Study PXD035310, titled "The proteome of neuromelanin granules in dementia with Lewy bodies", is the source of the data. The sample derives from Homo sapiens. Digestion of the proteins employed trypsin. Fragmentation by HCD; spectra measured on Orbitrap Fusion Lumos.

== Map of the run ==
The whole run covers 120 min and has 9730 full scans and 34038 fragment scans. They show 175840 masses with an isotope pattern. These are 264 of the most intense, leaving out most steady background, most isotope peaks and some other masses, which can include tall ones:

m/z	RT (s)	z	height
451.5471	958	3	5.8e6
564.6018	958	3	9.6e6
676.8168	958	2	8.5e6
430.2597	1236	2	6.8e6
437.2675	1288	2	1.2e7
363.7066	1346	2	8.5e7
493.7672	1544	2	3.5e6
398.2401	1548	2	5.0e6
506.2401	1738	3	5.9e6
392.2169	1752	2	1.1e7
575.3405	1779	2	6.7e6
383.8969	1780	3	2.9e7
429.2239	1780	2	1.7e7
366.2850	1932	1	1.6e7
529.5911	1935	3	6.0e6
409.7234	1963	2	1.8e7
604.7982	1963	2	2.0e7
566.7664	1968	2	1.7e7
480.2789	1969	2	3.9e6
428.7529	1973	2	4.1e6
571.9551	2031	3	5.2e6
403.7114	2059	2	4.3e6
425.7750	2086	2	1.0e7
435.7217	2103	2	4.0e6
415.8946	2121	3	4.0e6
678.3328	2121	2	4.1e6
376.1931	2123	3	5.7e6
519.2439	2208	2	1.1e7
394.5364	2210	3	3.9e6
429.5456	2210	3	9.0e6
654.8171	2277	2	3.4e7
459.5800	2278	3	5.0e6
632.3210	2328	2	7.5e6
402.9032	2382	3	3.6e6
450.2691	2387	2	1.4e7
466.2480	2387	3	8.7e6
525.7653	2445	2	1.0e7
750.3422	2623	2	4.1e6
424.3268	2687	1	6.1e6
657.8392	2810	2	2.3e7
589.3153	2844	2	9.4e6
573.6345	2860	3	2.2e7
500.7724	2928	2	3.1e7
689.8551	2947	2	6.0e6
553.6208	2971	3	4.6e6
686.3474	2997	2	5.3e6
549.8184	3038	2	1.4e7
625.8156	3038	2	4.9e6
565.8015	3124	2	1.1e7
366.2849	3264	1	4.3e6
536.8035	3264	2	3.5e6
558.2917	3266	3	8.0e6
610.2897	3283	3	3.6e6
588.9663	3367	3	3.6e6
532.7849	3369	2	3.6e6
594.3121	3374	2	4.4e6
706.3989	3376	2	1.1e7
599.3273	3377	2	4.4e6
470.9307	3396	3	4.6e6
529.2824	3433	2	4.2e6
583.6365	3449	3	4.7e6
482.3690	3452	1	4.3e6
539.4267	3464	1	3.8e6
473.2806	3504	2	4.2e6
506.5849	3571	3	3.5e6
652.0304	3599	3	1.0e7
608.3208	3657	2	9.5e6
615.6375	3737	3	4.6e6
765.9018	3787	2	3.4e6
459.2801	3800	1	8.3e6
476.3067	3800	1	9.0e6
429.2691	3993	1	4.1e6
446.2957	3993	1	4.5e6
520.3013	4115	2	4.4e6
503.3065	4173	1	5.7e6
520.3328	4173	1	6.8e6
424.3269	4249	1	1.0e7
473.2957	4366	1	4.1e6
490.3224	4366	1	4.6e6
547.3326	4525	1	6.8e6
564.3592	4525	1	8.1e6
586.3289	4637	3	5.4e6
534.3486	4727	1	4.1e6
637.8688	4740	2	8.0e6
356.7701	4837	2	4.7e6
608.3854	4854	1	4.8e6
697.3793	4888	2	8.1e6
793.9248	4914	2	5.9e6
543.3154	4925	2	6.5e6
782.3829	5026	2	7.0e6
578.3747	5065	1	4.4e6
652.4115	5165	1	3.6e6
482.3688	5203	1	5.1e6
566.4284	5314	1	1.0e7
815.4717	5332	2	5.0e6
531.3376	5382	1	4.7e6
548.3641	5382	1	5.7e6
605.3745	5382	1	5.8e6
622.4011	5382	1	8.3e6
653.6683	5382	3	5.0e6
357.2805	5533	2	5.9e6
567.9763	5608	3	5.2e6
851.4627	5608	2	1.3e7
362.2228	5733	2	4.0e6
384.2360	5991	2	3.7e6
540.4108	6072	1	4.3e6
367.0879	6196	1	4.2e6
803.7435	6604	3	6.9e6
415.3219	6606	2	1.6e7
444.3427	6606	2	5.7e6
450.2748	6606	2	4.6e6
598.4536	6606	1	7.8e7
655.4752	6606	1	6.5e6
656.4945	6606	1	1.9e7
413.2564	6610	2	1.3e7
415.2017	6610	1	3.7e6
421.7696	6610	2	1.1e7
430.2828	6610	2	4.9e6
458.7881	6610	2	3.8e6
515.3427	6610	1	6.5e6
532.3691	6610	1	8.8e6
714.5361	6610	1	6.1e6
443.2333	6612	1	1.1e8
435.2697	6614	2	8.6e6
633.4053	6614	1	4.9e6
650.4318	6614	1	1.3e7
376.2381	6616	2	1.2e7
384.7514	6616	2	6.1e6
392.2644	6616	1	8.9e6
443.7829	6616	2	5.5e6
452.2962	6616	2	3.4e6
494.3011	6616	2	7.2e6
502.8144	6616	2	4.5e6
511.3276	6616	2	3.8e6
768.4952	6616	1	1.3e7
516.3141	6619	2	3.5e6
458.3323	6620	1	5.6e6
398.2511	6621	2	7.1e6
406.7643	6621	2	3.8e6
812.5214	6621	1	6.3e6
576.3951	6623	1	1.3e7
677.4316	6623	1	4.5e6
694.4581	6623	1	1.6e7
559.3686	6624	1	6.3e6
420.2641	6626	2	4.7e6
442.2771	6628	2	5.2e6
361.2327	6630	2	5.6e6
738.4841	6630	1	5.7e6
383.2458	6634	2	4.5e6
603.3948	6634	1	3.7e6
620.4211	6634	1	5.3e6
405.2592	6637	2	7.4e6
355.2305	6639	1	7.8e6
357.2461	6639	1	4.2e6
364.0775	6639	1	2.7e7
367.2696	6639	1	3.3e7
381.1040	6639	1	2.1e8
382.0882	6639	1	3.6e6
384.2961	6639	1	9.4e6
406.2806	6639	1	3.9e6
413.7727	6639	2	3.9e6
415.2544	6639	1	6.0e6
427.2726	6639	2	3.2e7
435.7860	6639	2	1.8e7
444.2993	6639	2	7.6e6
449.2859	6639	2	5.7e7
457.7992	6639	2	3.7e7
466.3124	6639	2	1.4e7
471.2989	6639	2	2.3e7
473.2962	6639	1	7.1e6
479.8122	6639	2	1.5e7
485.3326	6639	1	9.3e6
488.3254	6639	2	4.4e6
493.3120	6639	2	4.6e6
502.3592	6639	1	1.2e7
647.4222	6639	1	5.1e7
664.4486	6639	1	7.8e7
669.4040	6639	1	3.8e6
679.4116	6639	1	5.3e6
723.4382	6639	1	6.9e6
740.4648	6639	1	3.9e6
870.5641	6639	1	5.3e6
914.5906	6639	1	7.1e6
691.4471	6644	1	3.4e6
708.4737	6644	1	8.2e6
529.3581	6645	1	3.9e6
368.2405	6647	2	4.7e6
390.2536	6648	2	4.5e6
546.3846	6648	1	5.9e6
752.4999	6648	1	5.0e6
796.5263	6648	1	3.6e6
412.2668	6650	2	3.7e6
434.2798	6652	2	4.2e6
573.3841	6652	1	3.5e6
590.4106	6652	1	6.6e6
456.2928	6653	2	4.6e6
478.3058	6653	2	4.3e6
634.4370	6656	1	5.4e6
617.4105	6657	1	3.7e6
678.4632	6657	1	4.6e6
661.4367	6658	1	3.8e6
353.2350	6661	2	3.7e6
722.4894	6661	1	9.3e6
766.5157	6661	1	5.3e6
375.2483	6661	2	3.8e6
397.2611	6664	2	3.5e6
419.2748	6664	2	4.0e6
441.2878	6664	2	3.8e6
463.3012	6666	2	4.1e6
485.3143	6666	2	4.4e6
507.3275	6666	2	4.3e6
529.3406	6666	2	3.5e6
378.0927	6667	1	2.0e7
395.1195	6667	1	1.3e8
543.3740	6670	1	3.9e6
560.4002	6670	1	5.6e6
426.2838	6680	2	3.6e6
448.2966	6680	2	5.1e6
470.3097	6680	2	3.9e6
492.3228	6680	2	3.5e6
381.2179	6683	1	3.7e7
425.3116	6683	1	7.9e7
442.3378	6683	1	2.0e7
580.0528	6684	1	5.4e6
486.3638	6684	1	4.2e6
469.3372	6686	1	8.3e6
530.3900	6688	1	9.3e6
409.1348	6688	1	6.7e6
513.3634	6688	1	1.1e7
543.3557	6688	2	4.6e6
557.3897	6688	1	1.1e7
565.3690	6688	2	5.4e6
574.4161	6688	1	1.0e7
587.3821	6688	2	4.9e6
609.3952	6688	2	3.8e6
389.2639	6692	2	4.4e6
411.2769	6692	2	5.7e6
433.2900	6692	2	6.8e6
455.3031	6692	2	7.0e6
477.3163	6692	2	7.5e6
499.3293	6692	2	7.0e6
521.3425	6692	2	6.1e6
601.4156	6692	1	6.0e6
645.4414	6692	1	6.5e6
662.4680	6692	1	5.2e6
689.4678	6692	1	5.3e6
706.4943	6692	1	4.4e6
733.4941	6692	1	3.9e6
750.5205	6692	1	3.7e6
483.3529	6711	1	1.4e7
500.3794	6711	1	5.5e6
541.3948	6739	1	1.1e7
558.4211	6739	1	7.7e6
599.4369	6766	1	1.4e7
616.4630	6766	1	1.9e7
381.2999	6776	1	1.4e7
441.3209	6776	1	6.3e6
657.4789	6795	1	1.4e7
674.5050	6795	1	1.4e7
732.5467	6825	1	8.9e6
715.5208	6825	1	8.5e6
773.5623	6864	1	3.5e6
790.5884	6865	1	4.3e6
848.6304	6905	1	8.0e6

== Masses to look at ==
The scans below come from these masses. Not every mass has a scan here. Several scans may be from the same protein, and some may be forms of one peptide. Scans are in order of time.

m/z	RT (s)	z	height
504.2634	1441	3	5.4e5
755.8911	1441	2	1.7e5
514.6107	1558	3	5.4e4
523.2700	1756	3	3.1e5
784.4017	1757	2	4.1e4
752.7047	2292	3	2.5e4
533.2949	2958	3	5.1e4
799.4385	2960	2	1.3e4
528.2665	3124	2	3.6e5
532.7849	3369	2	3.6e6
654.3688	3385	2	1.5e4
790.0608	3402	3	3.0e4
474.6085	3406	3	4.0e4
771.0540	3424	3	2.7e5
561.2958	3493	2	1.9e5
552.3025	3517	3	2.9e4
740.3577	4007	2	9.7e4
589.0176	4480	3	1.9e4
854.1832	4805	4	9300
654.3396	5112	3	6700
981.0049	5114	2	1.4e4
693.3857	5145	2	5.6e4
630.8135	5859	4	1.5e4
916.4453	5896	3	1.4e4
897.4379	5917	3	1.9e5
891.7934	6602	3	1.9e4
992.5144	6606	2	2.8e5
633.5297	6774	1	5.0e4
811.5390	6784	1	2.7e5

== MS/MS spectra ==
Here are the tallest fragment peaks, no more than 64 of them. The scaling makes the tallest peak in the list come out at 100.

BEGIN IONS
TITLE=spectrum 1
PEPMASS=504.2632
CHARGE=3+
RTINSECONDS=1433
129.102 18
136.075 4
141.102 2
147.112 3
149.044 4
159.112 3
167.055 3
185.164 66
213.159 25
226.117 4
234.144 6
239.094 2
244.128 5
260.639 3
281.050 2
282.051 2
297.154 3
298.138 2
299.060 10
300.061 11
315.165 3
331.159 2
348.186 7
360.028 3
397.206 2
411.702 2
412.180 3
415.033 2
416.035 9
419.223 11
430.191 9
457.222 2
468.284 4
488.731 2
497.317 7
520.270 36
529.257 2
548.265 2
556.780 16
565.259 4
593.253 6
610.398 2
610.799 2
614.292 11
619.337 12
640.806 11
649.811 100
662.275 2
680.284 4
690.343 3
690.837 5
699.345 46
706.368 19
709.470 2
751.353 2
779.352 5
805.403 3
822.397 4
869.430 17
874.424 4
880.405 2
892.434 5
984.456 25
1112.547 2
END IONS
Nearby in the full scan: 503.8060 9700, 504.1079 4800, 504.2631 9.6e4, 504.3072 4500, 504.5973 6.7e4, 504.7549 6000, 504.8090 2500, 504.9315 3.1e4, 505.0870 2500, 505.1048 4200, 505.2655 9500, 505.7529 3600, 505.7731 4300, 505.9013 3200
Peak labels: y1 +K = 147.112 | y2 +S = 234.144 | y3 +N = 348.186 | y4 +A = 419.223 | y5 +T = 520.270 | y5++ = 260.639 | y6 +V = 619.337 | y7 +S = 706.368 | y8 +Y = 869.430 | y9 +D = 984.456 | y10 +K = 1112.547 | y10++ = 556.780 | y11++ +D = 614.292 | y12++ +A = 649.811 | y13++ +V = 699.345 | b2 +IV = 213.159 | b7 = 805.403 | b8 +S = 892.434 | y1-H2O = 129.102 | y3-NH3 = 331.159 | y10-NH3++ = 548.265 | y12-H2O++ = 640.806 | y13-H2O++ = 690.343 | y13-NH3++ = 690.837 | b8-H2O = 874.424 | a2 = 185.164 | int(DK) = 244.128 | int(ADK) = 315.165 | int(ADKD) = 430.191 | imm(Y) = 136.075
Proposed peptide: IVADKDYSVTANSK (prob. 0.99)
Source protein: L-lactate dehydrogenase B chain (LDHB, P07195)

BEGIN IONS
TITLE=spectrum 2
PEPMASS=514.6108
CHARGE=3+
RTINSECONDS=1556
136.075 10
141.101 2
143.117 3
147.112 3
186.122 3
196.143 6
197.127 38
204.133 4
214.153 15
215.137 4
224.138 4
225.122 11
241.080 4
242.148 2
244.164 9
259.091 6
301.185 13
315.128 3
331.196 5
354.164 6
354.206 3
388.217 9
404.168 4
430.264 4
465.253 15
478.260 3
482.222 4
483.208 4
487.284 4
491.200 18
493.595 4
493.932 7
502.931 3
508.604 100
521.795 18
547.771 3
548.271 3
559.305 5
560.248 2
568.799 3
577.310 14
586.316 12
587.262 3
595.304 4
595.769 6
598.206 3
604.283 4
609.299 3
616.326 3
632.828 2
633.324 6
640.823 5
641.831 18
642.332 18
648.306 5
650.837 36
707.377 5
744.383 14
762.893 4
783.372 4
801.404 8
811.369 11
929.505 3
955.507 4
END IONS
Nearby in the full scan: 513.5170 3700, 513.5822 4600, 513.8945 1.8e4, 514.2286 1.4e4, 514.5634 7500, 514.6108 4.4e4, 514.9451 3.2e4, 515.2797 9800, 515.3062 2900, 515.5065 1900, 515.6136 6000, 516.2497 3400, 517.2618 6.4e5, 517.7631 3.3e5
Peak labels: y1 +K[Carbamidomethyl] = 204.133 | y2 +P = 301.185 | y3 +S = 388.217 | y4 +V = 487.284 | y5 +E = 616.326 | y6 +Q = 744.383 | y7 +G = 801.404 | y8 +K = 929.505 | y8++ = 465.253 | y9++ +L = 521.795 | y10++ +E = 586.316 | y11++ +E = 650.837 | y12++ +I = 707.377 | b2 +QI = 242.148 | y1-H2O = 186.122 | y10-H2O++ = 577.310 | y11-H2O++ = 641.831 | b2-H2O = 224.138 | b2-NH3 = 225.122 | b3-NH3 = 354.164 | b4-H2O = 482.222 | b4-NH3 = 483.208 | b5-H2O = 595.304 | b10-H2O++ = 568.799 | a2 = 214.153 | precursor-H2O+++ = 508.604 | int(EE-H2O) = 241.080 | int(EE) = 259.091 | int(GQE) = 315.128 | y11-H2O++ isotope = 642.332
Proposed peptide: QIEELKGQEVSPK[Carbamidomethyl] (prob. 0.65)
Source protein: Ubiquitin carboxyl-terminal hydrolase isozyme L1 (UCHL1, P09936), if the peptide is right

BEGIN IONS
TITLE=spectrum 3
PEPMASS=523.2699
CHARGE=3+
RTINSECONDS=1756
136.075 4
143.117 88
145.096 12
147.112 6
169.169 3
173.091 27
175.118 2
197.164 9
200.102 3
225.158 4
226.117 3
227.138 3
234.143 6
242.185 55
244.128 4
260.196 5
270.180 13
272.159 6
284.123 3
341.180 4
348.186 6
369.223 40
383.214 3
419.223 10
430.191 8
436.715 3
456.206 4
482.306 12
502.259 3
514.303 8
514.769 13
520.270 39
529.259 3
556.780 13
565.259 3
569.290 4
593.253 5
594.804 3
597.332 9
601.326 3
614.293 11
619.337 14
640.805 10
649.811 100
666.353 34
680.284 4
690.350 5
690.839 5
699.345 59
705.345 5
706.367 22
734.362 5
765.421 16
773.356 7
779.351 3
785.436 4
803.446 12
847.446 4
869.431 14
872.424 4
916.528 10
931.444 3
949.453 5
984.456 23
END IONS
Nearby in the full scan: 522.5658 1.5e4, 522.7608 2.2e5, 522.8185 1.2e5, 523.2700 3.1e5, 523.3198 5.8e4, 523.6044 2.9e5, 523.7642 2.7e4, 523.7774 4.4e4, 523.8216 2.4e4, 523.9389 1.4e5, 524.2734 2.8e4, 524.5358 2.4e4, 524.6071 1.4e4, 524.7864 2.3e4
Compared with scan 1, the neutral mass is about 57.02 Da heavier. Shared peaks include scan 1's y6, y7, y8, y9, y10++, y11++, y12++ and y13++. Moved by the same mass: scan 1's b2 to 270.180, b8 to 949.453.
Peak labels: y1 +K = 147.112 | y2 +S = 234.143 | y3 +N = 348.186 | y4 +A = 419.223 | y5 +T = 520.270 | y6 +V = 619.337 | y7 +S = 706.367 | y8 +Y = 869.431 | y9 +D = 984.456 | y10++ +K = 556.780 | y11++ +D = 614.293 | y12++ +A = 649.811 | y13++ +V = 699.345 | b2 +[Carbamidomethyl]-IV = 270.180 | b8 = 949.453 | y5-H2O = 502.259 | y6-H2O = 601.326 | y12-H2O++ = 640.805 | y13-NH3++ = 690.839 | b6-H2O++ = 341.180 | b8-H2O = 931.444 | a1 = 143.117 | a2 = 242.185 | int(TA-CO) = 145.096 | int(TA) = 173.091 | int(DK) = 244.128 | int(VTA) = 272.159 | int(ADKD) = 430.191 | imm(Y) = 136.075
Proposed peptide: [Carbamidomethyl]-IVADKDYSVTANSK (prob. 0.85)
Source protein: L-lactate dehydrogenase B chain (LDHB, P07195)

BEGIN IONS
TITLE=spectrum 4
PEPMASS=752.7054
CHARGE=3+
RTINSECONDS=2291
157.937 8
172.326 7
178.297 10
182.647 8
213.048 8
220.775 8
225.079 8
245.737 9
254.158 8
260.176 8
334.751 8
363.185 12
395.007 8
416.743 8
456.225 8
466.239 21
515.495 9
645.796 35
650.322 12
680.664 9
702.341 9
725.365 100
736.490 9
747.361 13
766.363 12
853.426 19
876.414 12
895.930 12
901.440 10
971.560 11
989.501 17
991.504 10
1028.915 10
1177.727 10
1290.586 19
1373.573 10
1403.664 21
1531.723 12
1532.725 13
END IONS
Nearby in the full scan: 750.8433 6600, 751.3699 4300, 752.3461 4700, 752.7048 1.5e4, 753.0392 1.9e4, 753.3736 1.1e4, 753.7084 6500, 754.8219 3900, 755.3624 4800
Peak labels: y4 = 456.225 | y7 +PAT = 725.365 | y7++ = 363.185 | y8 +Q = 853.426 | y17++ = 895.930 | b2 +PR = 254.158 | b4 +PD = 466.239 | b6 +PS = 650.322 | b7 +P = 747.361 | b8 +E = 876.414 | b9 +I = 989.501 | b12 +EGD = 1290.586 | b12++ = 645.796 | b13 +L = 1403.664 | b13++ = 702.341 | b14 +Q = 1531.723 | b14++ = 766.363 | b14 isotope = 1532.725
Proposed peptide: PRPDPSPEIEGDLQPATHGSR (prob. 0.90)
Source protein: NADH dehydrogenase [ubiquinone] 1 alpha subcomplex subunit 8 (NDUFA8, P51970)

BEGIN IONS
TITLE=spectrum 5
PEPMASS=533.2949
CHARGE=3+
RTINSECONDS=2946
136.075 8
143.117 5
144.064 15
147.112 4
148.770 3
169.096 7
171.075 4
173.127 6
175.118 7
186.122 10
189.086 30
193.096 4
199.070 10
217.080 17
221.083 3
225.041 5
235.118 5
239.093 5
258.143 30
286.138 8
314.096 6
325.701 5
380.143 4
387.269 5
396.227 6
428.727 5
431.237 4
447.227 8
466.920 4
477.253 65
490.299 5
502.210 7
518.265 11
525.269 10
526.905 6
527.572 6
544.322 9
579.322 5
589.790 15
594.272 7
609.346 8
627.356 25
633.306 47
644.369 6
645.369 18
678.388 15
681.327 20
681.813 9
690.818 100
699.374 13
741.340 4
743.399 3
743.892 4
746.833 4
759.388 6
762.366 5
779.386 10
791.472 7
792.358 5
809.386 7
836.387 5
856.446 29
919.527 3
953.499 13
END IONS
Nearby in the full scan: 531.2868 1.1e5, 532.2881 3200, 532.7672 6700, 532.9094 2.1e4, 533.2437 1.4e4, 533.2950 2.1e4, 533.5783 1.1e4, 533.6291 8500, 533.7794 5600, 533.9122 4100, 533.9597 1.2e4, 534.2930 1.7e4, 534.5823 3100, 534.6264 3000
Peak labels: y1 +R = 175.118 | y3 +VI = 387.269 | y5 +QE = 644.369 | y6 +D = 759.388 | y7 +P = 856.446 | y7++ = 428.727 | y8 +P = 953.499 | y8++ = 477.253 | b2 +HP = 235.118 | b4 +PV = 431.237 | b5 +L = 544.322 | b6 +T = 645.369 | b6-H2O = 627.356
Proposed peptide: HPPVLTPPDQEVIR (prob. 0.99)
Source protein: Isoform Beta-II of Protein kinase C beta type (PRKCB, P05771-2)

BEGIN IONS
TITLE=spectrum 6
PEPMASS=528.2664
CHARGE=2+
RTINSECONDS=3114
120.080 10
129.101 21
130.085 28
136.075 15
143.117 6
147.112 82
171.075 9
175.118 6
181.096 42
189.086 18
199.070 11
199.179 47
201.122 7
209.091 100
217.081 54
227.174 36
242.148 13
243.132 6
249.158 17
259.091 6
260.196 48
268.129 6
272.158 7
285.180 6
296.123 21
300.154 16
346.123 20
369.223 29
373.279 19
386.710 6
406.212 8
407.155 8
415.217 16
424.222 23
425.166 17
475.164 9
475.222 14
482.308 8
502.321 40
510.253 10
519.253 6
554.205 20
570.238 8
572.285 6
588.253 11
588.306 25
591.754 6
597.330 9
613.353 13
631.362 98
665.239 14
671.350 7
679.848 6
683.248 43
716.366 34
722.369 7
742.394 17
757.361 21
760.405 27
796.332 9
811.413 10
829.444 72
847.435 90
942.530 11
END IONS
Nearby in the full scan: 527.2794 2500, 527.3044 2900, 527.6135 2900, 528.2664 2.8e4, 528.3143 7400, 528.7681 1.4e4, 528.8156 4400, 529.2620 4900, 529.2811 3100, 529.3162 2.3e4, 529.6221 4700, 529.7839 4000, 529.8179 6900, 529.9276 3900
Peak labels: y1 +K = 147.112 | y2 +I = 260.196 | y3 +I = 373.279 | y4 +E = 502.321 | y5 +E = 631.362 | y6 +E = 760.405 | y7 +S = 847.435 | y7++ = 424.222 | b2 +[Gln->pyro-Glu]-QP = 209.091 | b3 +S = 296.123 | b4 +E = 425.166 | b5 +E = 554.205 | b6 +E = 683.248 | b7 +I = 796.332 | y1-H2O = 129.101 | y1-NH3 = 130.085 | y5-H2O = 613.353 | y6-H2O = 742.394 | y7-H2O++ = 415.217 | b4-H2O = 407.155 | b6-H2O = 665.239 | a2 = 181.096 | a3 = 268.129 | precursor-H2O++ = 519.253 | int(SE-CO) = 189.086 | int(SE-H2O) = 199.070 | int(II-CO) = 199.179 | int(SE) = 217.081 | int(II) = 227.174 | int(EI) = 243.132 | int(EE) = 259.091 | int(SEE) = 346.123 | int(SEEE) = 475.164
Proposed peptide: [Gln->pyro-Glu]-QPSEEEIIK (prob. 0.99)
Source protein: Astrocytic phosphoprotein PEA-15 (PEA15, Q15121)

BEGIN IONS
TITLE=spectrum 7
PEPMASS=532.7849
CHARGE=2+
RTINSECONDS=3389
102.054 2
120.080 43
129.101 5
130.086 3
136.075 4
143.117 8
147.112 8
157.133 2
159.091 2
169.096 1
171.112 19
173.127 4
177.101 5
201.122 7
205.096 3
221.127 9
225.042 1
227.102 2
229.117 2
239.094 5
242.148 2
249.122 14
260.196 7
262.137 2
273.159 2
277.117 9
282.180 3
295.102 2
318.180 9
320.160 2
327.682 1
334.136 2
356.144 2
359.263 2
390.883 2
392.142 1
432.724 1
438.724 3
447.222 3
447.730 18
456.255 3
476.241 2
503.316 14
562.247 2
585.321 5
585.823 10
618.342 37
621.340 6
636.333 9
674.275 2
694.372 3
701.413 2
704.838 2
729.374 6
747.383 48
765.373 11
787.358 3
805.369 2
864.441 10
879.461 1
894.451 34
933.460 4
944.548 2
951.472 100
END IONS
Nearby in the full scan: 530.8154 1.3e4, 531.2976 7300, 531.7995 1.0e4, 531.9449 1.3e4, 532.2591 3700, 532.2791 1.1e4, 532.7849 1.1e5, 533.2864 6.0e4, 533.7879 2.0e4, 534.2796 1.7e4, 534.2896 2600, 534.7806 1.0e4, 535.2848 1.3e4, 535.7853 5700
Peak labels: y1 +K = 147.112 | y2 +L = 260.196 | y3 +V = 359.263 | y5 +GS = 503.316 | y6 +D = 618.342 | y7 +E = 747.383 | y8 +F = 894.451 | y8++ = 447.730 | y9 +G = 951.472 | y9++ = 476.241 | b2 +LG = 171.112 | b3 +F = 318.180 | b4 +E = 447.222 | b5 +D = 562.247 | b8 +GSV = 805.369 | y1-H2O = 129.101 | y1-NH3 = 130.086 | y7-H2O = 729.374 | y8-H2O++ = 438.724 | y9-H2O = 933.460 | b8-H2O = 787.358 | a2 = 143.117 | int(GF-CO) = 177.101 | int(GF) = 205.096 | int(FE-CO) = 249.122 | int(FE) = 277.117 | int(GFE) = 334.136 | int(FED) = 392.142 | imm(E) = 102.054 | imm(F) = 120.080
Proposed peptide: LGFEDGSVLK (prob. 0.99)
Source protein: Ubiquitin carboxyl-terminal hydrolase isozyme L1 (UCHL1, P09936)

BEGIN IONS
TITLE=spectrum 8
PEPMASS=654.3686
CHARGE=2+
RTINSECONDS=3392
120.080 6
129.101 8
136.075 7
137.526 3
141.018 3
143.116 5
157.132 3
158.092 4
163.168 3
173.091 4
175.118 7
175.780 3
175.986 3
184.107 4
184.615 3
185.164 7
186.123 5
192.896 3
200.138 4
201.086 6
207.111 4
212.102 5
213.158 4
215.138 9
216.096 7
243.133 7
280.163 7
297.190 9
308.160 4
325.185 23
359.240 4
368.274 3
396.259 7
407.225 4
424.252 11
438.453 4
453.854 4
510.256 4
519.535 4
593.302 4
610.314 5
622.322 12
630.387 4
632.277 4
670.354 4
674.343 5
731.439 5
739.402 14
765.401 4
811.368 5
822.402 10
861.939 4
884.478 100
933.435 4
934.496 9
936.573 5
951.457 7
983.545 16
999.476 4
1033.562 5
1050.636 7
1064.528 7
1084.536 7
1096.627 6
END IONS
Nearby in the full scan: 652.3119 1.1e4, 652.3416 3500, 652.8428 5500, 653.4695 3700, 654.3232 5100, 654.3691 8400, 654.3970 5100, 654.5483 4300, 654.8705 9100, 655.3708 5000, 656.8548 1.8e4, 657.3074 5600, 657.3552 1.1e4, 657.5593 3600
Peak labels: y6 = 674.343 | y8 +PL = 884.478 | y9 +V = 983.545 | y10 +I = 1096.627 | b2 +[Carbamidomethyl]-GP = 212.102 | b3 +I = 325.185 | b4 +V = 424.252 | b10 = 1033.562 | y1-H2O = 129.101 | a2 = 184.107 | a3 = 297.190 | a4 = 396.259 | int(PLNVAD) = 610.314
Proposed peptide: [Carbamidomethyl]-GPIVPLNVADQK (prob. 0.35)
Source protein: Solute carrier family 12 member 2 (SLC12A2, P55011), if the peptide is right

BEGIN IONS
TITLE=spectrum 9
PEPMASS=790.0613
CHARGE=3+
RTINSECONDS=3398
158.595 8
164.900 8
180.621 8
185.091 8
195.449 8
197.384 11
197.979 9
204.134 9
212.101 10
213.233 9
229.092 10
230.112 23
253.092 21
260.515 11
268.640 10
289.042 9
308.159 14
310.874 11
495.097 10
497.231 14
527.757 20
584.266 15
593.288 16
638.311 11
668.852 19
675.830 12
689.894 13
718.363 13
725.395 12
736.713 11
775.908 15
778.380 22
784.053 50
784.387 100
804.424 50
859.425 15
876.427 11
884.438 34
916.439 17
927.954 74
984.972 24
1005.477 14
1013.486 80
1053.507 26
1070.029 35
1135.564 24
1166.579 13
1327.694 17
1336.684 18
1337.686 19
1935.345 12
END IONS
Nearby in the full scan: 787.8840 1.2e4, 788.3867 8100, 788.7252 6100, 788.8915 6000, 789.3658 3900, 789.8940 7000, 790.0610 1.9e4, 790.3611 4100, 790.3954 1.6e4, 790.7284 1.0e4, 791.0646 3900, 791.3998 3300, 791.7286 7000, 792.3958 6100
Peak labels: y8 = 859.425 | y9 +H[Carbamidomethyl] = 1053.507 | y10 +I = 1166.579 | y12 +GL = 1336.684 | y12++ = 668.852 | y13++ +I = 725.395 | y14++ +T = 775.908 | y15++ +G = 804.424 | y16++ +C[Carbamidomethyl] = 884.438 | y17++ +S = 927.954 | y18++ +N = 984.972 | y19++ +G = 1013.486 | y20++ +I = 1070.029 | b2 +QT = 230.112 | b2-H2O = 212.101 | b5-NH3 = 497.231 | b6-NH3 = 584.266 | precursor-H2O+++ = 784.053 | precursor-NH3+++ = 784.387 | int(NN) = 229.092 | y12 isotope = 1337.686
Proposed peptide: QTIGNSC[Carbamidomethyl]GTIGLIH[Carbamidomethyl]AVANNQDK (prob. 0.40); else QTIGNSC[Carbamidomethyl]GTIGLIHAVANNQDK[Carbamidomethyl] (prob. 0.15); else QTIGNSC[Carbamidomethyl]GTIGLIHAVANNQD[Carbamidomethyl]K (prob. 0.15)
The fragments leave the site open.
Source protein: Ubiquitin carboxyl-terminal hydrolase isozyme L1 (UCHL1, P09936), if the peptide is right

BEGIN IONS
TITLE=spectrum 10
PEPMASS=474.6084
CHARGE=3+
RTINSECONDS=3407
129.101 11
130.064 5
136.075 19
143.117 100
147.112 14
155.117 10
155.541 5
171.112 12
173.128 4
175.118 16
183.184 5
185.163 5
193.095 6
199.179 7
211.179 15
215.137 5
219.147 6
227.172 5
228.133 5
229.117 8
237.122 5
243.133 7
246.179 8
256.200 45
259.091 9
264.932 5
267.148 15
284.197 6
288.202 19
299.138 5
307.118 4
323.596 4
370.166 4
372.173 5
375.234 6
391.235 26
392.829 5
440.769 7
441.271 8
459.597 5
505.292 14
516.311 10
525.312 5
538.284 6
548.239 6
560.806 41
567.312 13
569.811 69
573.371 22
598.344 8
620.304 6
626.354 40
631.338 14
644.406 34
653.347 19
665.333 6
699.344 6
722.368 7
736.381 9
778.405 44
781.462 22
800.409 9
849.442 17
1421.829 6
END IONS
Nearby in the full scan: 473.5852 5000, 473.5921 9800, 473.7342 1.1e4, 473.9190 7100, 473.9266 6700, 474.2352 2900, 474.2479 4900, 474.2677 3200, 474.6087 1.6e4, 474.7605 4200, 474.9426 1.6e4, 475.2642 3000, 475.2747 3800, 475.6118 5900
Peak labels: y1 +R = 175.118 | y3 +TV = 375.234 | y5 +VV = 573.371 | y6 +A = 644.406 | y7 +H = 781.462 | y7++ = 391.235 | y8++ +V = 440.769 | y9++ +E = 505.292 | y10++ +E = 569.811 | y11++ +I = 626.354 | b1 +[Carbamidomethyl]-L = 171.112 | b2 +I = 284.197 | b6 = 778.405 | b7 +A = 849.442 | y10-H2O++ = 560.806 | a1 = 143.117 | a2 = 256.200 | int(IE-CO) = 215.137 | int(EV) = 229.117 | int(IE) = 243.133 | int(EE) = 259.091 | int(IEE) = 372.173
Proposed peptide: [Carbamidomethyl]-LIEEVHAVVTVR (prob. 0.90)
Source protein: AP-2 complex subunit sigma (AP2S1, P53680)

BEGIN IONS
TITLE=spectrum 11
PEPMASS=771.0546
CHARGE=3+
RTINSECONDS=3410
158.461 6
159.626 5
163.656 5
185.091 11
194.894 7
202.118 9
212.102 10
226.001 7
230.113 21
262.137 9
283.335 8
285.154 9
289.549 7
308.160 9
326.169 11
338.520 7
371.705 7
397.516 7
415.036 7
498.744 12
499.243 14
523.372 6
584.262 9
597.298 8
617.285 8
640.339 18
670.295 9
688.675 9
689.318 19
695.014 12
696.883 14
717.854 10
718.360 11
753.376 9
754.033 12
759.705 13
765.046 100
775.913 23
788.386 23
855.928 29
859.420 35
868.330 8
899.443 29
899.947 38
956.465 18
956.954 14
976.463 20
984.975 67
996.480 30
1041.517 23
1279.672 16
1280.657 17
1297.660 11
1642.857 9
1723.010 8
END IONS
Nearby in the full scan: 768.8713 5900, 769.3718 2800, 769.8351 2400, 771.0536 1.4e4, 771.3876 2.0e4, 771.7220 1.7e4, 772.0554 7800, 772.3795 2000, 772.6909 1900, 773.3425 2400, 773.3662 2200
Peak labels: y2 +DK = 262.137 | y6 = 689.318 | y7 +V = 788.386 | y8 +A = 859.420 | y9 +H = 996.480 | y9++ = 498.744 | y12 +GLI = 1279.672 | y12++ = 640.339 | y13++ +I = 696.883 | y15++ +GT = 775.913 | y16++ +C[Carbamidomethyl] = 855.928 | y17++ +S = 899.443 | y18++ +N = 956.465 | y19++ +G = 984.975 | y20++ +I = 1041.517 | b2 +QT = 230.113 | y19-NH3++ = 976.463 | b2-H2O = 212.102 | b3-NH3 = 326.169 | b6-NH3 = 584.262 | b13-H2O = 1297.660 | b14-H2O++ = 717.854 | b15-H2O++ = 753.376 | a2 = 202.118 | precursor-H2O+++ = 765.046 | int(IGN) = 285.154 | y9++ isotope = 499.243 | b14-H2O++ isotope = 718.360 | y17++ isotope = 899.947
Proposed peptide: QTIGNSC[Carbamidomethyl]GTIGLIHAVANNQDK (prob. 0.99)
Source protein: Ubiquitin carboxyl-terminal hydrolase isozyme L1 (UCHL1, P09936)

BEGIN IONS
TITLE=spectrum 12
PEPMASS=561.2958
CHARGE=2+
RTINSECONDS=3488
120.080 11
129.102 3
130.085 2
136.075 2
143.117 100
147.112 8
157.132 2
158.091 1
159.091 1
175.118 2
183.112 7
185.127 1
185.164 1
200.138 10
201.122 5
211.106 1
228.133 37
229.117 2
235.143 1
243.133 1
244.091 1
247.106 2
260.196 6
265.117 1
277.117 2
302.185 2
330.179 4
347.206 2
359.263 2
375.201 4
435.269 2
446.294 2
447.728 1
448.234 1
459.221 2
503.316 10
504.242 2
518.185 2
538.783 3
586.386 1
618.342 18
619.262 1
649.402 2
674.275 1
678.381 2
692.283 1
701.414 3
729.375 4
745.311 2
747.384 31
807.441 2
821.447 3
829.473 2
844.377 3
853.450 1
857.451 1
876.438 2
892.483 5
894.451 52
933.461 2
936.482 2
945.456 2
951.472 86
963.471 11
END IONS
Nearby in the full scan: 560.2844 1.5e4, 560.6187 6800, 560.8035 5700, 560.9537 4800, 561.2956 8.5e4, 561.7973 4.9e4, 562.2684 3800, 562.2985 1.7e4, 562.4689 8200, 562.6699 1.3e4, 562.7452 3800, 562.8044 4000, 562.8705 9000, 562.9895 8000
Relative to scan 7, the neutral mass is about 57.02 Da heavier. The peaks in common include that scan's y2, y3, y5, y6, y7, y8, y8++ and y9. Moved by the same mass: that scan's b2 to 228.133, b3 to 375.201, b4 to 504.242, b5 to 619.262.
Peak labels: y1 +K = 147.112 | y2 +L = 260.196 | y3 +V = 359.263 | y4 +S = 446.294 | y5 +G = 503.316 | y6 +D = 618.342 | y7 +E = 747.384 | y8 +F = 894.451 | y8++ = 447.728 | y9 +G = 951.472 | b2 +[Carbamidomethyl]-LG = 228.133 | b3 +F = 375.201 | b4 +E = 504.242 | b5 +D = 619.262 | y1-H2O = 129.102 | y1-NH3 = 130.085 | y7-H2O = 729.375 | y8-H2O = 876.438 | y9-H2O = 933.461 | b7-H2O = 745.311 | b8-H2O = 844.377 | a1 = 143.117 | a2 = 200.138 | a3 = 347.206 | int(FE) = 277.117 | imm(F) = 120.080
Proposed peptide: [Carbamidomethyl]-LGFEDGSVLK (prob. 0.60)
Source protein: Ubiquitin carboxyl-terminal hydrolase isozyme L1 (UCHL1, P09936), if the peptide is right

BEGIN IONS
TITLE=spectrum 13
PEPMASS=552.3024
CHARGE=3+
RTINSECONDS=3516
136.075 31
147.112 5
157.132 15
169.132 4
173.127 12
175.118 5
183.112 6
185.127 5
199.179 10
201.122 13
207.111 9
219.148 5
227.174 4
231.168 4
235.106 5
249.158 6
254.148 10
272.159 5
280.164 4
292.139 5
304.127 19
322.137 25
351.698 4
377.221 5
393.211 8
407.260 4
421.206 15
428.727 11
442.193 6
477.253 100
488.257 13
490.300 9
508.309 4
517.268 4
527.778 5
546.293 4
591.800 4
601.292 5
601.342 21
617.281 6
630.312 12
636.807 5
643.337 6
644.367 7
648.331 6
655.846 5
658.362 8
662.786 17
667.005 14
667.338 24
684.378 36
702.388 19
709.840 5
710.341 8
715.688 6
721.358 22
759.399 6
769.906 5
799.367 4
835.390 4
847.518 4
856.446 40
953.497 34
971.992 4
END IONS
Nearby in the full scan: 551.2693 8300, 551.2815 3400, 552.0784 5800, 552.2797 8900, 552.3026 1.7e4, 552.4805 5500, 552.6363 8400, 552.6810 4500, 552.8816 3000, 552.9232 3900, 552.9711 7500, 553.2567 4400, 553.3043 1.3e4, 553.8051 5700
Compared with scan 5, the neutral mass is about 57.02 Da heavier. Shared peaks include scan 5's y1, y5, y6, y7, y7++, y8 and y8++. Shifted by that mass: scan 5's b2 to 292.139, b4 to 488.257, b5 to 601.342, b6 to 702.388.
Peak labels: y1 +R = 175.118 | y5 = 644.367 | y6 +D = 759.399 | y7 +P = 856.446 | y7++ = 428.727 | y8 +P = 953.497 | y8++ = 477.253 | y9++ +T = 527.778 | b2 +H[Carbamidomethyl]P = 292.139 | b4 +PV = 488.257 | b5 +L = 601.342 | b6 +T = 702.388 | b6++ = 351.698 | b6-H2O = 684.378 | precursor-H2O+++ = 546.293 | int(PPVL) = 407.260 | int(PPVLT) = 508.309
Proposed peptide: H[Carbamidomethyl]PPVLTPPDQEVIR (prob. 0.50); else [Carbamidomethyl]-HPPVLTPPDQEVIR (prob. 0.15)
The fragments leave the site open.
Source protein: Isoform Beta-II of Protein kinase C beta type (PRKCB, P05771-2), if the peptide is right

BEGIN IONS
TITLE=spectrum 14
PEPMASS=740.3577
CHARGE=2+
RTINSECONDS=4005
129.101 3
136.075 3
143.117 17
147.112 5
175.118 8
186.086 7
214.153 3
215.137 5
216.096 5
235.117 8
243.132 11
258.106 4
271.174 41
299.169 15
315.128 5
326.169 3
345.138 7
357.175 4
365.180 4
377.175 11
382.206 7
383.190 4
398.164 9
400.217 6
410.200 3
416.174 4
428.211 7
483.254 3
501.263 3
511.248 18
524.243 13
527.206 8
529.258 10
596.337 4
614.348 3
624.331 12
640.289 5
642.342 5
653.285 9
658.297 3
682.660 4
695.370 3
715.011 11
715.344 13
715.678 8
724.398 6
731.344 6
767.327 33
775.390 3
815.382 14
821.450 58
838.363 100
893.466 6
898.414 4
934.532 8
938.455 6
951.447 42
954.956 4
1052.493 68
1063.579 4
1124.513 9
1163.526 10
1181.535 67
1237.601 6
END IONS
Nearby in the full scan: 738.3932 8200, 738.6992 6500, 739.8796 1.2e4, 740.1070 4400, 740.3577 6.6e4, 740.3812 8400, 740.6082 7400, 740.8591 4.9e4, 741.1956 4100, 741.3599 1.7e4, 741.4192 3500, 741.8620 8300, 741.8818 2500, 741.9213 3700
Peak labels: y1 +R = 175.118 | y3 +SD = 377.175 | y4 +F = 524.243 | y5 +E = 653.285 | y6 +N = 767.327 | y7 +A = 838.363 | y8 +I = 951.447 | y9 +T = 1052.493 | y10 +E = 1181.535 | b3 +AGG = 186.086 | b4 +I = 299.169 | b5 +E = 428.211 | b6 +T = 529.258 | b7 +I = 642.342 | y10-H2O = 1163.526 | b5-H2O = 410.200 | b6-H2O = 511.248 | b7-H2O = 624.331 | b8-H2O = 695.370 | b10-H2O = 938.455 | a4 = 271.174 | a5 = 400.217 | a6 = 501.263 | a7 = 614.348 | precursor-H2O++ = 731.344 | int(TI) = 215.137 | int(IE) = 243.132 | int(ANE) = 315.128 | int(GGIE) = 357.175
Proposed peptide: AGGIETIANEFSDR (prob. 0.99)
Source protein: Heat shock protein 105 kDa (HSPH1, Q92598)

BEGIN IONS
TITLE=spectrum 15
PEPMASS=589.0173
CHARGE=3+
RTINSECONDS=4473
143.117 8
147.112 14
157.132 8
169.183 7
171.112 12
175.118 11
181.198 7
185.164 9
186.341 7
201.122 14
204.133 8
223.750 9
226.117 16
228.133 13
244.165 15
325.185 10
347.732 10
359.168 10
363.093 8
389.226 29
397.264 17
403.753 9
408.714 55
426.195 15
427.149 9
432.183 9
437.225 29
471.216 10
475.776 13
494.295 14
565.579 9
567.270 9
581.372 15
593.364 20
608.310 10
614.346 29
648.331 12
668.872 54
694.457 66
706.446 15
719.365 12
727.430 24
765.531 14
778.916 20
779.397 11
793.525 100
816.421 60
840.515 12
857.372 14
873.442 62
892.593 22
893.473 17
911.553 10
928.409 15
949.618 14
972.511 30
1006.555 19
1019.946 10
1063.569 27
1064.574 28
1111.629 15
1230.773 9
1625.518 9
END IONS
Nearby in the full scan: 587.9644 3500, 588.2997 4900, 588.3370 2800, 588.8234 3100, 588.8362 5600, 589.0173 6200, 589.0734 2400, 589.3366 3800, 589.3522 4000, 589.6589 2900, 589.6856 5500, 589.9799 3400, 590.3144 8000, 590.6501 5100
Peak labels: y1 +K = 147.112 | y2 +P = 244.165 | y5 +EQF = 648.331 | y6 +A = 719.365 | y7 +P = 816.421 | y7++ = 408.714 | y8 +G = 873.442 | y8++ = 437.225 | y9 +V = 972.511 | b5 = 581.372 | b6 +L = 694.457 | b6++ = 347.732 | b7 +V = 793.525 | b7++ = 397.264 | b8 +V = 892.593 | b9 +G = 949.618 | a7 = 765.531 | int(GPA) = 226.117 | int(VGPA) = 325.185 | int(PAEQ) = 426.195
Proposed peptide: RPTILLVVGPAEQFPK (prob. 0.99)
Source protein: Isoform 4 of Mitochondrial adenyl nucleotide antiporter SLC25A25 (SLC25A25, Q6KCM7-4)

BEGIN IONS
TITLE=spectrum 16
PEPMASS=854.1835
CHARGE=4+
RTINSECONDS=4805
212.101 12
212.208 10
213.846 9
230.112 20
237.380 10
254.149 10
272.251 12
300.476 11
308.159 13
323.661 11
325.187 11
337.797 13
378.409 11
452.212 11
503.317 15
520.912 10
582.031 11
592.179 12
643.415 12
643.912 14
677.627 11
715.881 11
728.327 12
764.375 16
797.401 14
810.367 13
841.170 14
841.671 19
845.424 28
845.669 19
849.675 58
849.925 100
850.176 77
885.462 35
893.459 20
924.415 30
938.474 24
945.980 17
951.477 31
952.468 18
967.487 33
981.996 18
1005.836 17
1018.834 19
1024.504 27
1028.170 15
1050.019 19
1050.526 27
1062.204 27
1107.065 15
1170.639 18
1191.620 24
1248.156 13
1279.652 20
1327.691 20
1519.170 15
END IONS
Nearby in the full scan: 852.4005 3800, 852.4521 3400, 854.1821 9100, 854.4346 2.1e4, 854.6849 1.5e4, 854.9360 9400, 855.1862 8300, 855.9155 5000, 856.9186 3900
Peak labels: y5 = 503.317 | y9 = 951.477 | y17++ = 945.980 | y19++ +HA = 1050.019 | y22++ +GLI = 1191.620 | y23++ +I = 1248.156 | y26+++ +C[Carbamidomethyl]GT = 938.474 | y27+++ +S = 967.487 | y29+++ +GN = 1024.504 | y30+++ +I = 1062.204 | b2 +QT = 230.112 | b2-H2O = 212.101 | b3-H2O = 325.187 | b19-H2O++ = 952.468 | precursor-H2O++++ = 849.675 | precursor-NH3++++ = 849.925 | precursor-NH3++++ isotope = 850.176 | y19++ isotope = 1050.526
Proposed peptide: QTIGNSC[Carbamidomethyl]GTIGLIHAVANNQDK[Carbamidomethyl]LGFEDGSVLK (prob. 0.10); else QTIGNSC[Carbamidomethyl]GTIGLIHAVANNQD[Carbamidomethyl]KLGFEDGSVLK (prob. 0.10); else QTIGNSC[Carbamidomethyl]GTIGLIH[Carbamidomethyl]AVANNQDKLGFEDGSVLK (prob. 0.10)
The fragments leave the site open.
Source protein: Ubiquitin carboxyl-terminal hydrolase isozyme L1 (UCHL1, P09936), if the peptide is right

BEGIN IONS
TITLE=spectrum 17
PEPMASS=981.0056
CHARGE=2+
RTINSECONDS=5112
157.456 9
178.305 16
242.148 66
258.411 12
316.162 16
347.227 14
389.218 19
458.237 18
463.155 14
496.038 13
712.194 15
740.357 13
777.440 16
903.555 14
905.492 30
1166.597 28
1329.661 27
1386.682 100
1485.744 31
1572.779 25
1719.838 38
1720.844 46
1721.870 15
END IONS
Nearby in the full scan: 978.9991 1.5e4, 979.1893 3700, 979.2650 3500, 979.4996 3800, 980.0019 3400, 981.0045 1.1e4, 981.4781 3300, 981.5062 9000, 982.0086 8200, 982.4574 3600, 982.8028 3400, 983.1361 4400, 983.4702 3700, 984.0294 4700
Peak labels: y3 +TVK = 347.227 | y7 = 777.440 | y8 +Q = 905.492 | y10 +NF = 1166.597 | y11 +Y = 1329.661 | y12 +G = 1386.682 | y13 +V = 1485.744 | y14 +S = 1572.779 | y15 +F = 1719.838 | b2 +IQ = 242.148 | b3 +F = 389.218 | b4-H2O = 458.237 | y15 isotope = 1720.844
Proposed peptide: IQFSVGYNFQESTLTVK (prob. 0.99)
Source protein: Isoform 2 of Synaptotagmin-7 (SYT7, O43581-2) (or a close relative)

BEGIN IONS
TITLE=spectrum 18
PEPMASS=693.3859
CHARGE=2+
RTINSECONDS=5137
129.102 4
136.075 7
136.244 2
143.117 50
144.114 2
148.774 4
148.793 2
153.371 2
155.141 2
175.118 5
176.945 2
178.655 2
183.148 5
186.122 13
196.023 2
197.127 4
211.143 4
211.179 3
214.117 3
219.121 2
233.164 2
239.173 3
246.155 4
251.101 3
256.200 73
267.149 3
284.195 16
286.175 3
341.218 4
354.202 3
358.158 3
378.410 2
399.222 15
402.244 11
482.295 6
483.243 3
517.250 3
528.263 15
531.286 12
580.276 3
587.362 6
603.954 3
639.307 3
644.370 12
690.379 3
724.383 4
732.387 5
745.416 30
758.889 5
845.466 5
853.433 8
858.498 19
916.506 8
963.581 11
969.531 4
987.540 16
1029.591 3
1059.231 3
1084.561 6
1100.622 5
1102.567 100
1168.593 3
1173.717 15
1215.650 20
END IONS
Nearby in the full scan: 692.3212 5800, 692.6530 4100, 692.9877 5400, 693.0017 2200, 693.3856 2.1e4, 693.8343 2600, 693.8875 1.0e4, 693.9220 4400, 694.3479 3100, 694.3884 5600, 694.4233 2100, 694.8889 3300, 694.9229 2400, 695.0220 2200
Peak labels: y1 +R = 175.118 | y2 +A = 246.155 | y4 +GV = 402.244 | y5 +E = 531.286 | y6 +L = 644.370 | y7 +T = 745.416 | y8 +L = 858.498 | y9 +E = 987.540 | y10 +D = 1102.567 | y11 +L = 1215.650 | b2 +[Carbamidomethyl]-LL = 284.195 | b3 +D = 399.222 | b4 +E = 528.263 | y9-H2O = 969.531 | y10-H2O = 1084.561 | b6-H2O = 724.383 | a1 = 143.117 | a2 = 256.200 | int(LDE) = 358.158
Proposed peptide: [Carbamidomethyl]-LLDELTLEGVAR (prob. 0.80)
Source protein: NAD-dependent protein deacetylase sirtuin-2 (SIRT2, Q8IXJ6), if the peptide is right

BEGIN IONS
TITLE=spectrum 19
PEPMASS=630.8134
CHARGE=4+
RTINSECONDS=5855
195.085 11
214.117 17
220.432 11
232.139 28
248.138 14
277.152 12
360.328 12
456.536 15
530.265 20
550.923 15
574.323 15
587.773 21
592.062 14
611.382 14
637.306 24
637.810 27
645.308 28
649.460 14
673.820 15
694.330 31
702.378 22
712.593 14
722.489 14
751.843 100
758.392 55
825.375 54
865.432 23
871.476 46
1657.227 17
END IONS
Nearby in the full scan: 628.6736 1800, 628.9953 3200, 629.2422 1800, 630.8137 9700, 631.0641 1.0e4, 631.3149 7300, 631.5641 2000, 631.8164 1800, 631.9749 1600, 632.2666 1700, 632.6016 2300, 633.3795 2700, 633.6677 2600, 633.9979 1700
Peak labels: y2 +GR = 232.139 | y7 = 865.432 | y9++ +GH = 530.265 | y10++ +D = 587.773 | y11++ +V = 637.306 | y12++ +N = 694.330 | y13++ +N[Deamidated] = 751.843 | y14++ +F = 825.375 | b2 +VN = 214.117 | b5 +FHF = 645.308 | b6 +I = 758.392 | b7 +L = 871.476 | int(GH) = 195.085 | int(LY) = 277.152 | y11++ isotope = 637.810
Proposed peptide: VNFHFILFN[Deamidated]NVDGHLYELDGR (prob. 0.30); else VNFHFILFNN[Deamidated]VDGHLYELDGR (prob. 0.05)
The fragments leave the site open.
Source protein: Ubiquitin carboxyl-terminal hydrolase isozyme L1 (UCHL1, P09936), if the peptide is right

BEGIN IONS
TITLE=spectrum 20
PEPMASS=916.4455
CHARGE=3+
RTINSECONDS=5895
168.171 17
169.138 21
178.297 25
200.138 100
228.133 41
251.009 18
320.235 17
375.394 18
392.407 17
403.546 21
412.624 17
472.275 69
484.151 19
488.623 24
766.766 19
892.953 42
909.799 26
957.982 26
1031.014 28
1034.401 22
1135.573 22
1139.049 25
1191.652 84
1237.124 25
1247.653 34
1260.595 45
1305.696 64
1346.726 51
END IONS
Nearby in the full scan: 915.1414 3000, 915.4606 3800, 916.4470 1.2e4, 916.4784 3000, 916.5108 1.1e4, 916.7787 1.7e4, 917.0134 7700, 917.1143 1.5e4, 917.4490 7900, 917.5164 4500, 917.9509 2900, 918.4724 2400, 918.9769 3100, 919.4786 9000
Peak labels: y4 = 472.275 | y10 = 1247.653 | y11 +V = 1346.726 | y15++ = 892.953 | y17++ +FE = 1031.014 | y19++ +SE = 1139.049 | y21++ +DQ = 1260.595 | b2 +NI = 228.133 | a2 = 200.138
Proposed peptide: NIDQSEFEGFSFVNSEFLK[Carbamidomethyl]PEVK (prob. 0.20); else NIDQSEFEGFSFVNSE[Carbamidomethyl]FLKPEVK (prob. 0.15)
The fragments leave the site open.
Source protein: Isoform Beta-II of Protein kinase C beta type (PRKCB, P05771-2), if the peptide is right

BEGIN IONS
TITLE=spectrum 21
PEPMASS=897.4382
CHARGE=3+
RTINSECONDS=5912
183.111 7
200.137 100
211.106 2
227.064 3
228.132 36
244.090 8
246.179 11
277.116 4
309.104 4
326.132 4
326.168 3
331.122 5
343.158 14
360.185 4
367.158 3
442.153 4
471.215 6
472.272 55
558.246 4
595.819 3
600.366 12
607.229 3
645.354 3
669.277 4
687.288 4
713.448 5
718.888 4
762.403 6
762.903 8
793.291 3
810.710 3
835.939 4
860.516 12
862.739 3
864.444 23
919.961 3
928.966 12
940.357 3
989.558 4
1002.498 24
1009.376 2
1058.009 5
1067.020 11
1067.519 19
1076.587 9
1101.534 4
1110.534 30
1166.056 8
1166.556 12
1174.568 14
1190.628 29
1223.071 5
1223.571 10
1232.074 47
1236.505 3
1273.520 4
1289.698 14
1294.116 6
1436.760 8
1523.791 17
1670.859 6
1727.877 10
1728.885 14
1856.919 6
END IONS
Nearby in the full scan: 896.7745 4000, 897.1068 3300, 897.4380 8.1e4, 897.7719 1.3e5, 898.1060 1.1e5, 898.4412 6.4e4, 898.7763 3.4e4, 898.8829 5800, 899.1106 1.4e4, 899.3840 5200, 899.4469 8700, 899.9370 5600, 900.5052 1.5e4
Peak labels: y2 +VK = 246.179 | y4 +PE = 472.272 | y5 +K = 600.366 | y6 +L = 713.448 | y7 +F = 860.516 | y8 +E = 989.558 | y9 +S = 1076.587 | y10 +N = 1190.628 | y10++ = 595.819 | y11 +V = 1289.698 | y11++ = 645.354 | y12 +F = 1436.760 | y12++ = 718.888 | y13 +S = 1523.791 | y13++ = 762.403 | y14 +F = 1670.859 | y14++ = 835.939 | y15 +G = 1727.877 | y15++ = 864.444 | y16 +E = 1856.919 | y16++ = 928.966 | y17++ +F = 1002.498 | y18++ +E = 1067.020 | y19++ +S = 1110.534 | y20++ +Q = 1174.568 | y21++ +D = 1232.074 | b2 +NI = 228.132 | b3 +D = 343.158 | b4 +Q = 471.215 | b5 +S = 558.246 | b6 +E = 687.288 | y16-H2O++ = 919.961 | y18-H2O++ = 1058.009 | y19-H2O++ = 1101.534 | y20-NH3++ = 1166.056 | y21-NH3++ = 1223.571 | b2-NH3 = 211.106 | b3-NH3 = 326.132 | b6-H2O = 669.277 | b11-H2O = 1236.505 | a2 = 200.137 | int(DQ) = 244.090 | int(EF) = 277.116 | int(PEV) = 326.168 | int(DQS) = 331.122 | y13++ isotope = 762.903 | y18++ isotope = 1067.519 | y20-NH3++ isotope = 1166.556 | y15 isotope = 1728.885
Proposed peptide: NIDQSEFEGFSFVNSEFLKPEVK (prob. 0.99)
Source protein: Isoform Beta-II of Protein kinase C beta type (PRKCB, P05771-2)

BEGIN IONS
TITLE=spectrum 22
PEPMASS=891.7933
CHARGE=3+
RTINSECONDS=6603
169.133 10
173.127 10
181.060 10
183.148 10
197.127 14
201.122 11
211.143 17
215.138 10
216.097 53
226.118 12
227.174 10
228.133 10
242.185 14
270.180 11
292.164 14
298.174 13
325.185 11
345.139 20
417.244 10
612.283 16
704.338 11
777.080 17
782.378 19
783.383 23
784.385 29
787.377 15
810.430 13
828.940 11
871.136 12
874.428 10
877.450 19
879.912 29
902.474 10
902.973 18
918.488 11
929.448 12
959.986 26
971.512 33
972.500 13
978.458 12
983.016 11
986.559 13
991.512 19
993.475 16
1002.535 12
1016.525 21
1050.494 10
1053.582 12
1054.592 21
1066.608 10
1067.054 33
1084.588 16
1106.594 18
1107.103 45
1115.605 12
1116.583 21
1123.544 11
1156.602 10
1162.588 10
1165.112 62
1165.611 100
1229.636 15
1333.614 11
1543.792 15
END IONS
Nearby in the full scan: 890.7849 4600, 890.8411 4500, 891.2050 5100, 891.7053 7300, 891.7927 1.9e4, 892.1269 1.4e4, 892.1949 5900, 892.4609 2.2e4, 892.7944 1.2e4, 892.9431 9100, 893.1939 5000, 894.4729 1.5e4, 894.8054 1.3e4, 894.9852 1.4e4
Peak labels: y3 +EIR = 417.244 | y8 = 986.559 | y9 +E = 1115.605 | y13 = 1543.792 | y14++ +L = 828.940 | y15++ +F = 902.474 | y16++ +D = 959.986 | y17++ +L = 1016.525 | y18++ +T = 1067.054 | y19++ +V = 1116.583 | y20++ +P = 1165.112 | y20+++ = 777.080 | y21++ +E = 1229.636 | b2 +SQ = 216.097 | b3 +E = 345.139 | y20-NH3++ = 1156.602 | int(PVT) = 298.174 | y15++ isotope = 902.973 | y20++ isotope = 1165.611
Proposed peptide: SQEPVTLDFLDAELENDIKVEIR (prob. 0.99)
Source protein: Voltage-dependent calcium channel subunit alpha-2/delta-1 (CACNA2D1, P54289)

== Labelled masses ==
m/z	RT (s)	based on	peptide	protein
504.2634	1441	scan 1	IVADKDYSVTANSK	LDHB
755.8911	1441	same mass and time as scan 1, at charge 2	IVADKDYSVTANSK	LDHB
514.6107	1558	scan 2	QIEELKGQEVSPK[Carbamidomethyl] (uncertain)	UCHL1, if the peptide is right
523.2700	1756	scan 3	[Carbamidomethyl]-IVADKDYSVTANSK	LDHB
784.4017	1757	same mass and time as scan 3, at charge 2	[Carbamidomethyl]-IVADKDYSVTANSK	LDHB
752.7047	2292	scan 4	PRPDPSPEIEGDLQPATHGSR	NDUFA8
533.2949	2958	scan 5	HPPVLTPPDQEVIR	PRKCB
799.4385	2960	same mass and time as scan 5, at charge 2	HPPVLTPPDQEVIR	PRKCB
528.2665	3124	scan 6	[Gln->pyro-Glu]-QPSEEEIIK	PEA15
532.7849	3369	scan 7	LGFEDGSVLK	UCHL1
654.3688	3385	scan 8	[Carbamidomethyl]-GPIVPLNVADQK (only a guess)	SLC12A2, if the peptide is right
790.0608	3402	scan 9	QTIGNSC[Carbamidomethyl]GTIGLIH[Carbamidomethyl]AVANNQDK (only a guess)	UCHL1, if the peptide is right
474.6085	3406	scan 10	[Carbamidomethyl]-LIEEVHAVVTVR	AP2S1
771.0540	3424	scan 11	QTIGNSC[Carbamidomethyl]GTIGLIHAVANNQDK	UCHL1
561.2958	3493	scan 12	[Carbamidomethyl]-LGFEDGSVLK (uncertain)	UCHL1, if the peptide is right
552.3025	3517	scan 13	H[Carbamidomethyl]PPVLTPPDQEVIR (uncertain)	PRKCB, if the peptide is right
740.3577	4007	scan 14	AGGIETIANEFSDR	HSPH1
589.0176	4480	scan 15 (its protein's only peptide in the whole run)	RPTILLVVGPAEQFPK	SLC25A25 (rests on one peptide)
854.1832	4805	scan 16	QTIGNSC[Carbamidomethyl]GTIGLIHAVANNQDK[Carbamidomethyl]LGFEDGSVLK (only a guess)	UCHL1, if the peptide is right
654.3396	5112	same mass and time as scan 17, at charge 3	IQFSVGYNFQESTLTVK	SYT7 (or a close relative)
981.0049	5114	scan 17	IQFSVGYNFQESTLTVK	SYT7 (or a close relative)
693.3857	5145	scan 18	[Carbamidomethyl]-LLDELTLEGVAR (uncertain)	SIRT2, if the peptide is right
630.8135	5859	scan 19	VNFHFILFN[Deamidated]NVDGHLYELDGR (only a guess)	UCHL1, if the peptide is right
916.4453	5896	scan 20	NIDQSEFEGFSFVNSEFLK[Carbamidomethyl]PEVK (only a guess)	PRKCB, if the peptide is right
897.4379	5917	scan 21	NIDQSEFEGFSFVNSEFLKPEVK	PRKCB
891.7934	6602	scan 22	SQEPVTLDFLDAELENDIKVEIR	CACNA2D1
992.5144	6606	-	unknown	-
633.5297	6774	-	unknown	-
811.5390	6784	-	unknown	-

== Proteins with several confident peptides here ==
- Scans 5 and 21: 2 peptides of Isoform Beta-II of Protein kinase C beta type (PRKCB, P05771-2). These scans cover residues 636-672 of its 673 residues. Scans 13 and 20 may belong here too.
- Scans 7 and 11: 2 peptides of Ubiquitin carboxyl-terminal hydrolase isozyme L1 (UCHL1, P09936). These scans cover residues 84-115 of its 223 residues. Scans 2, 9, 12, 16 and 19 may belong here too.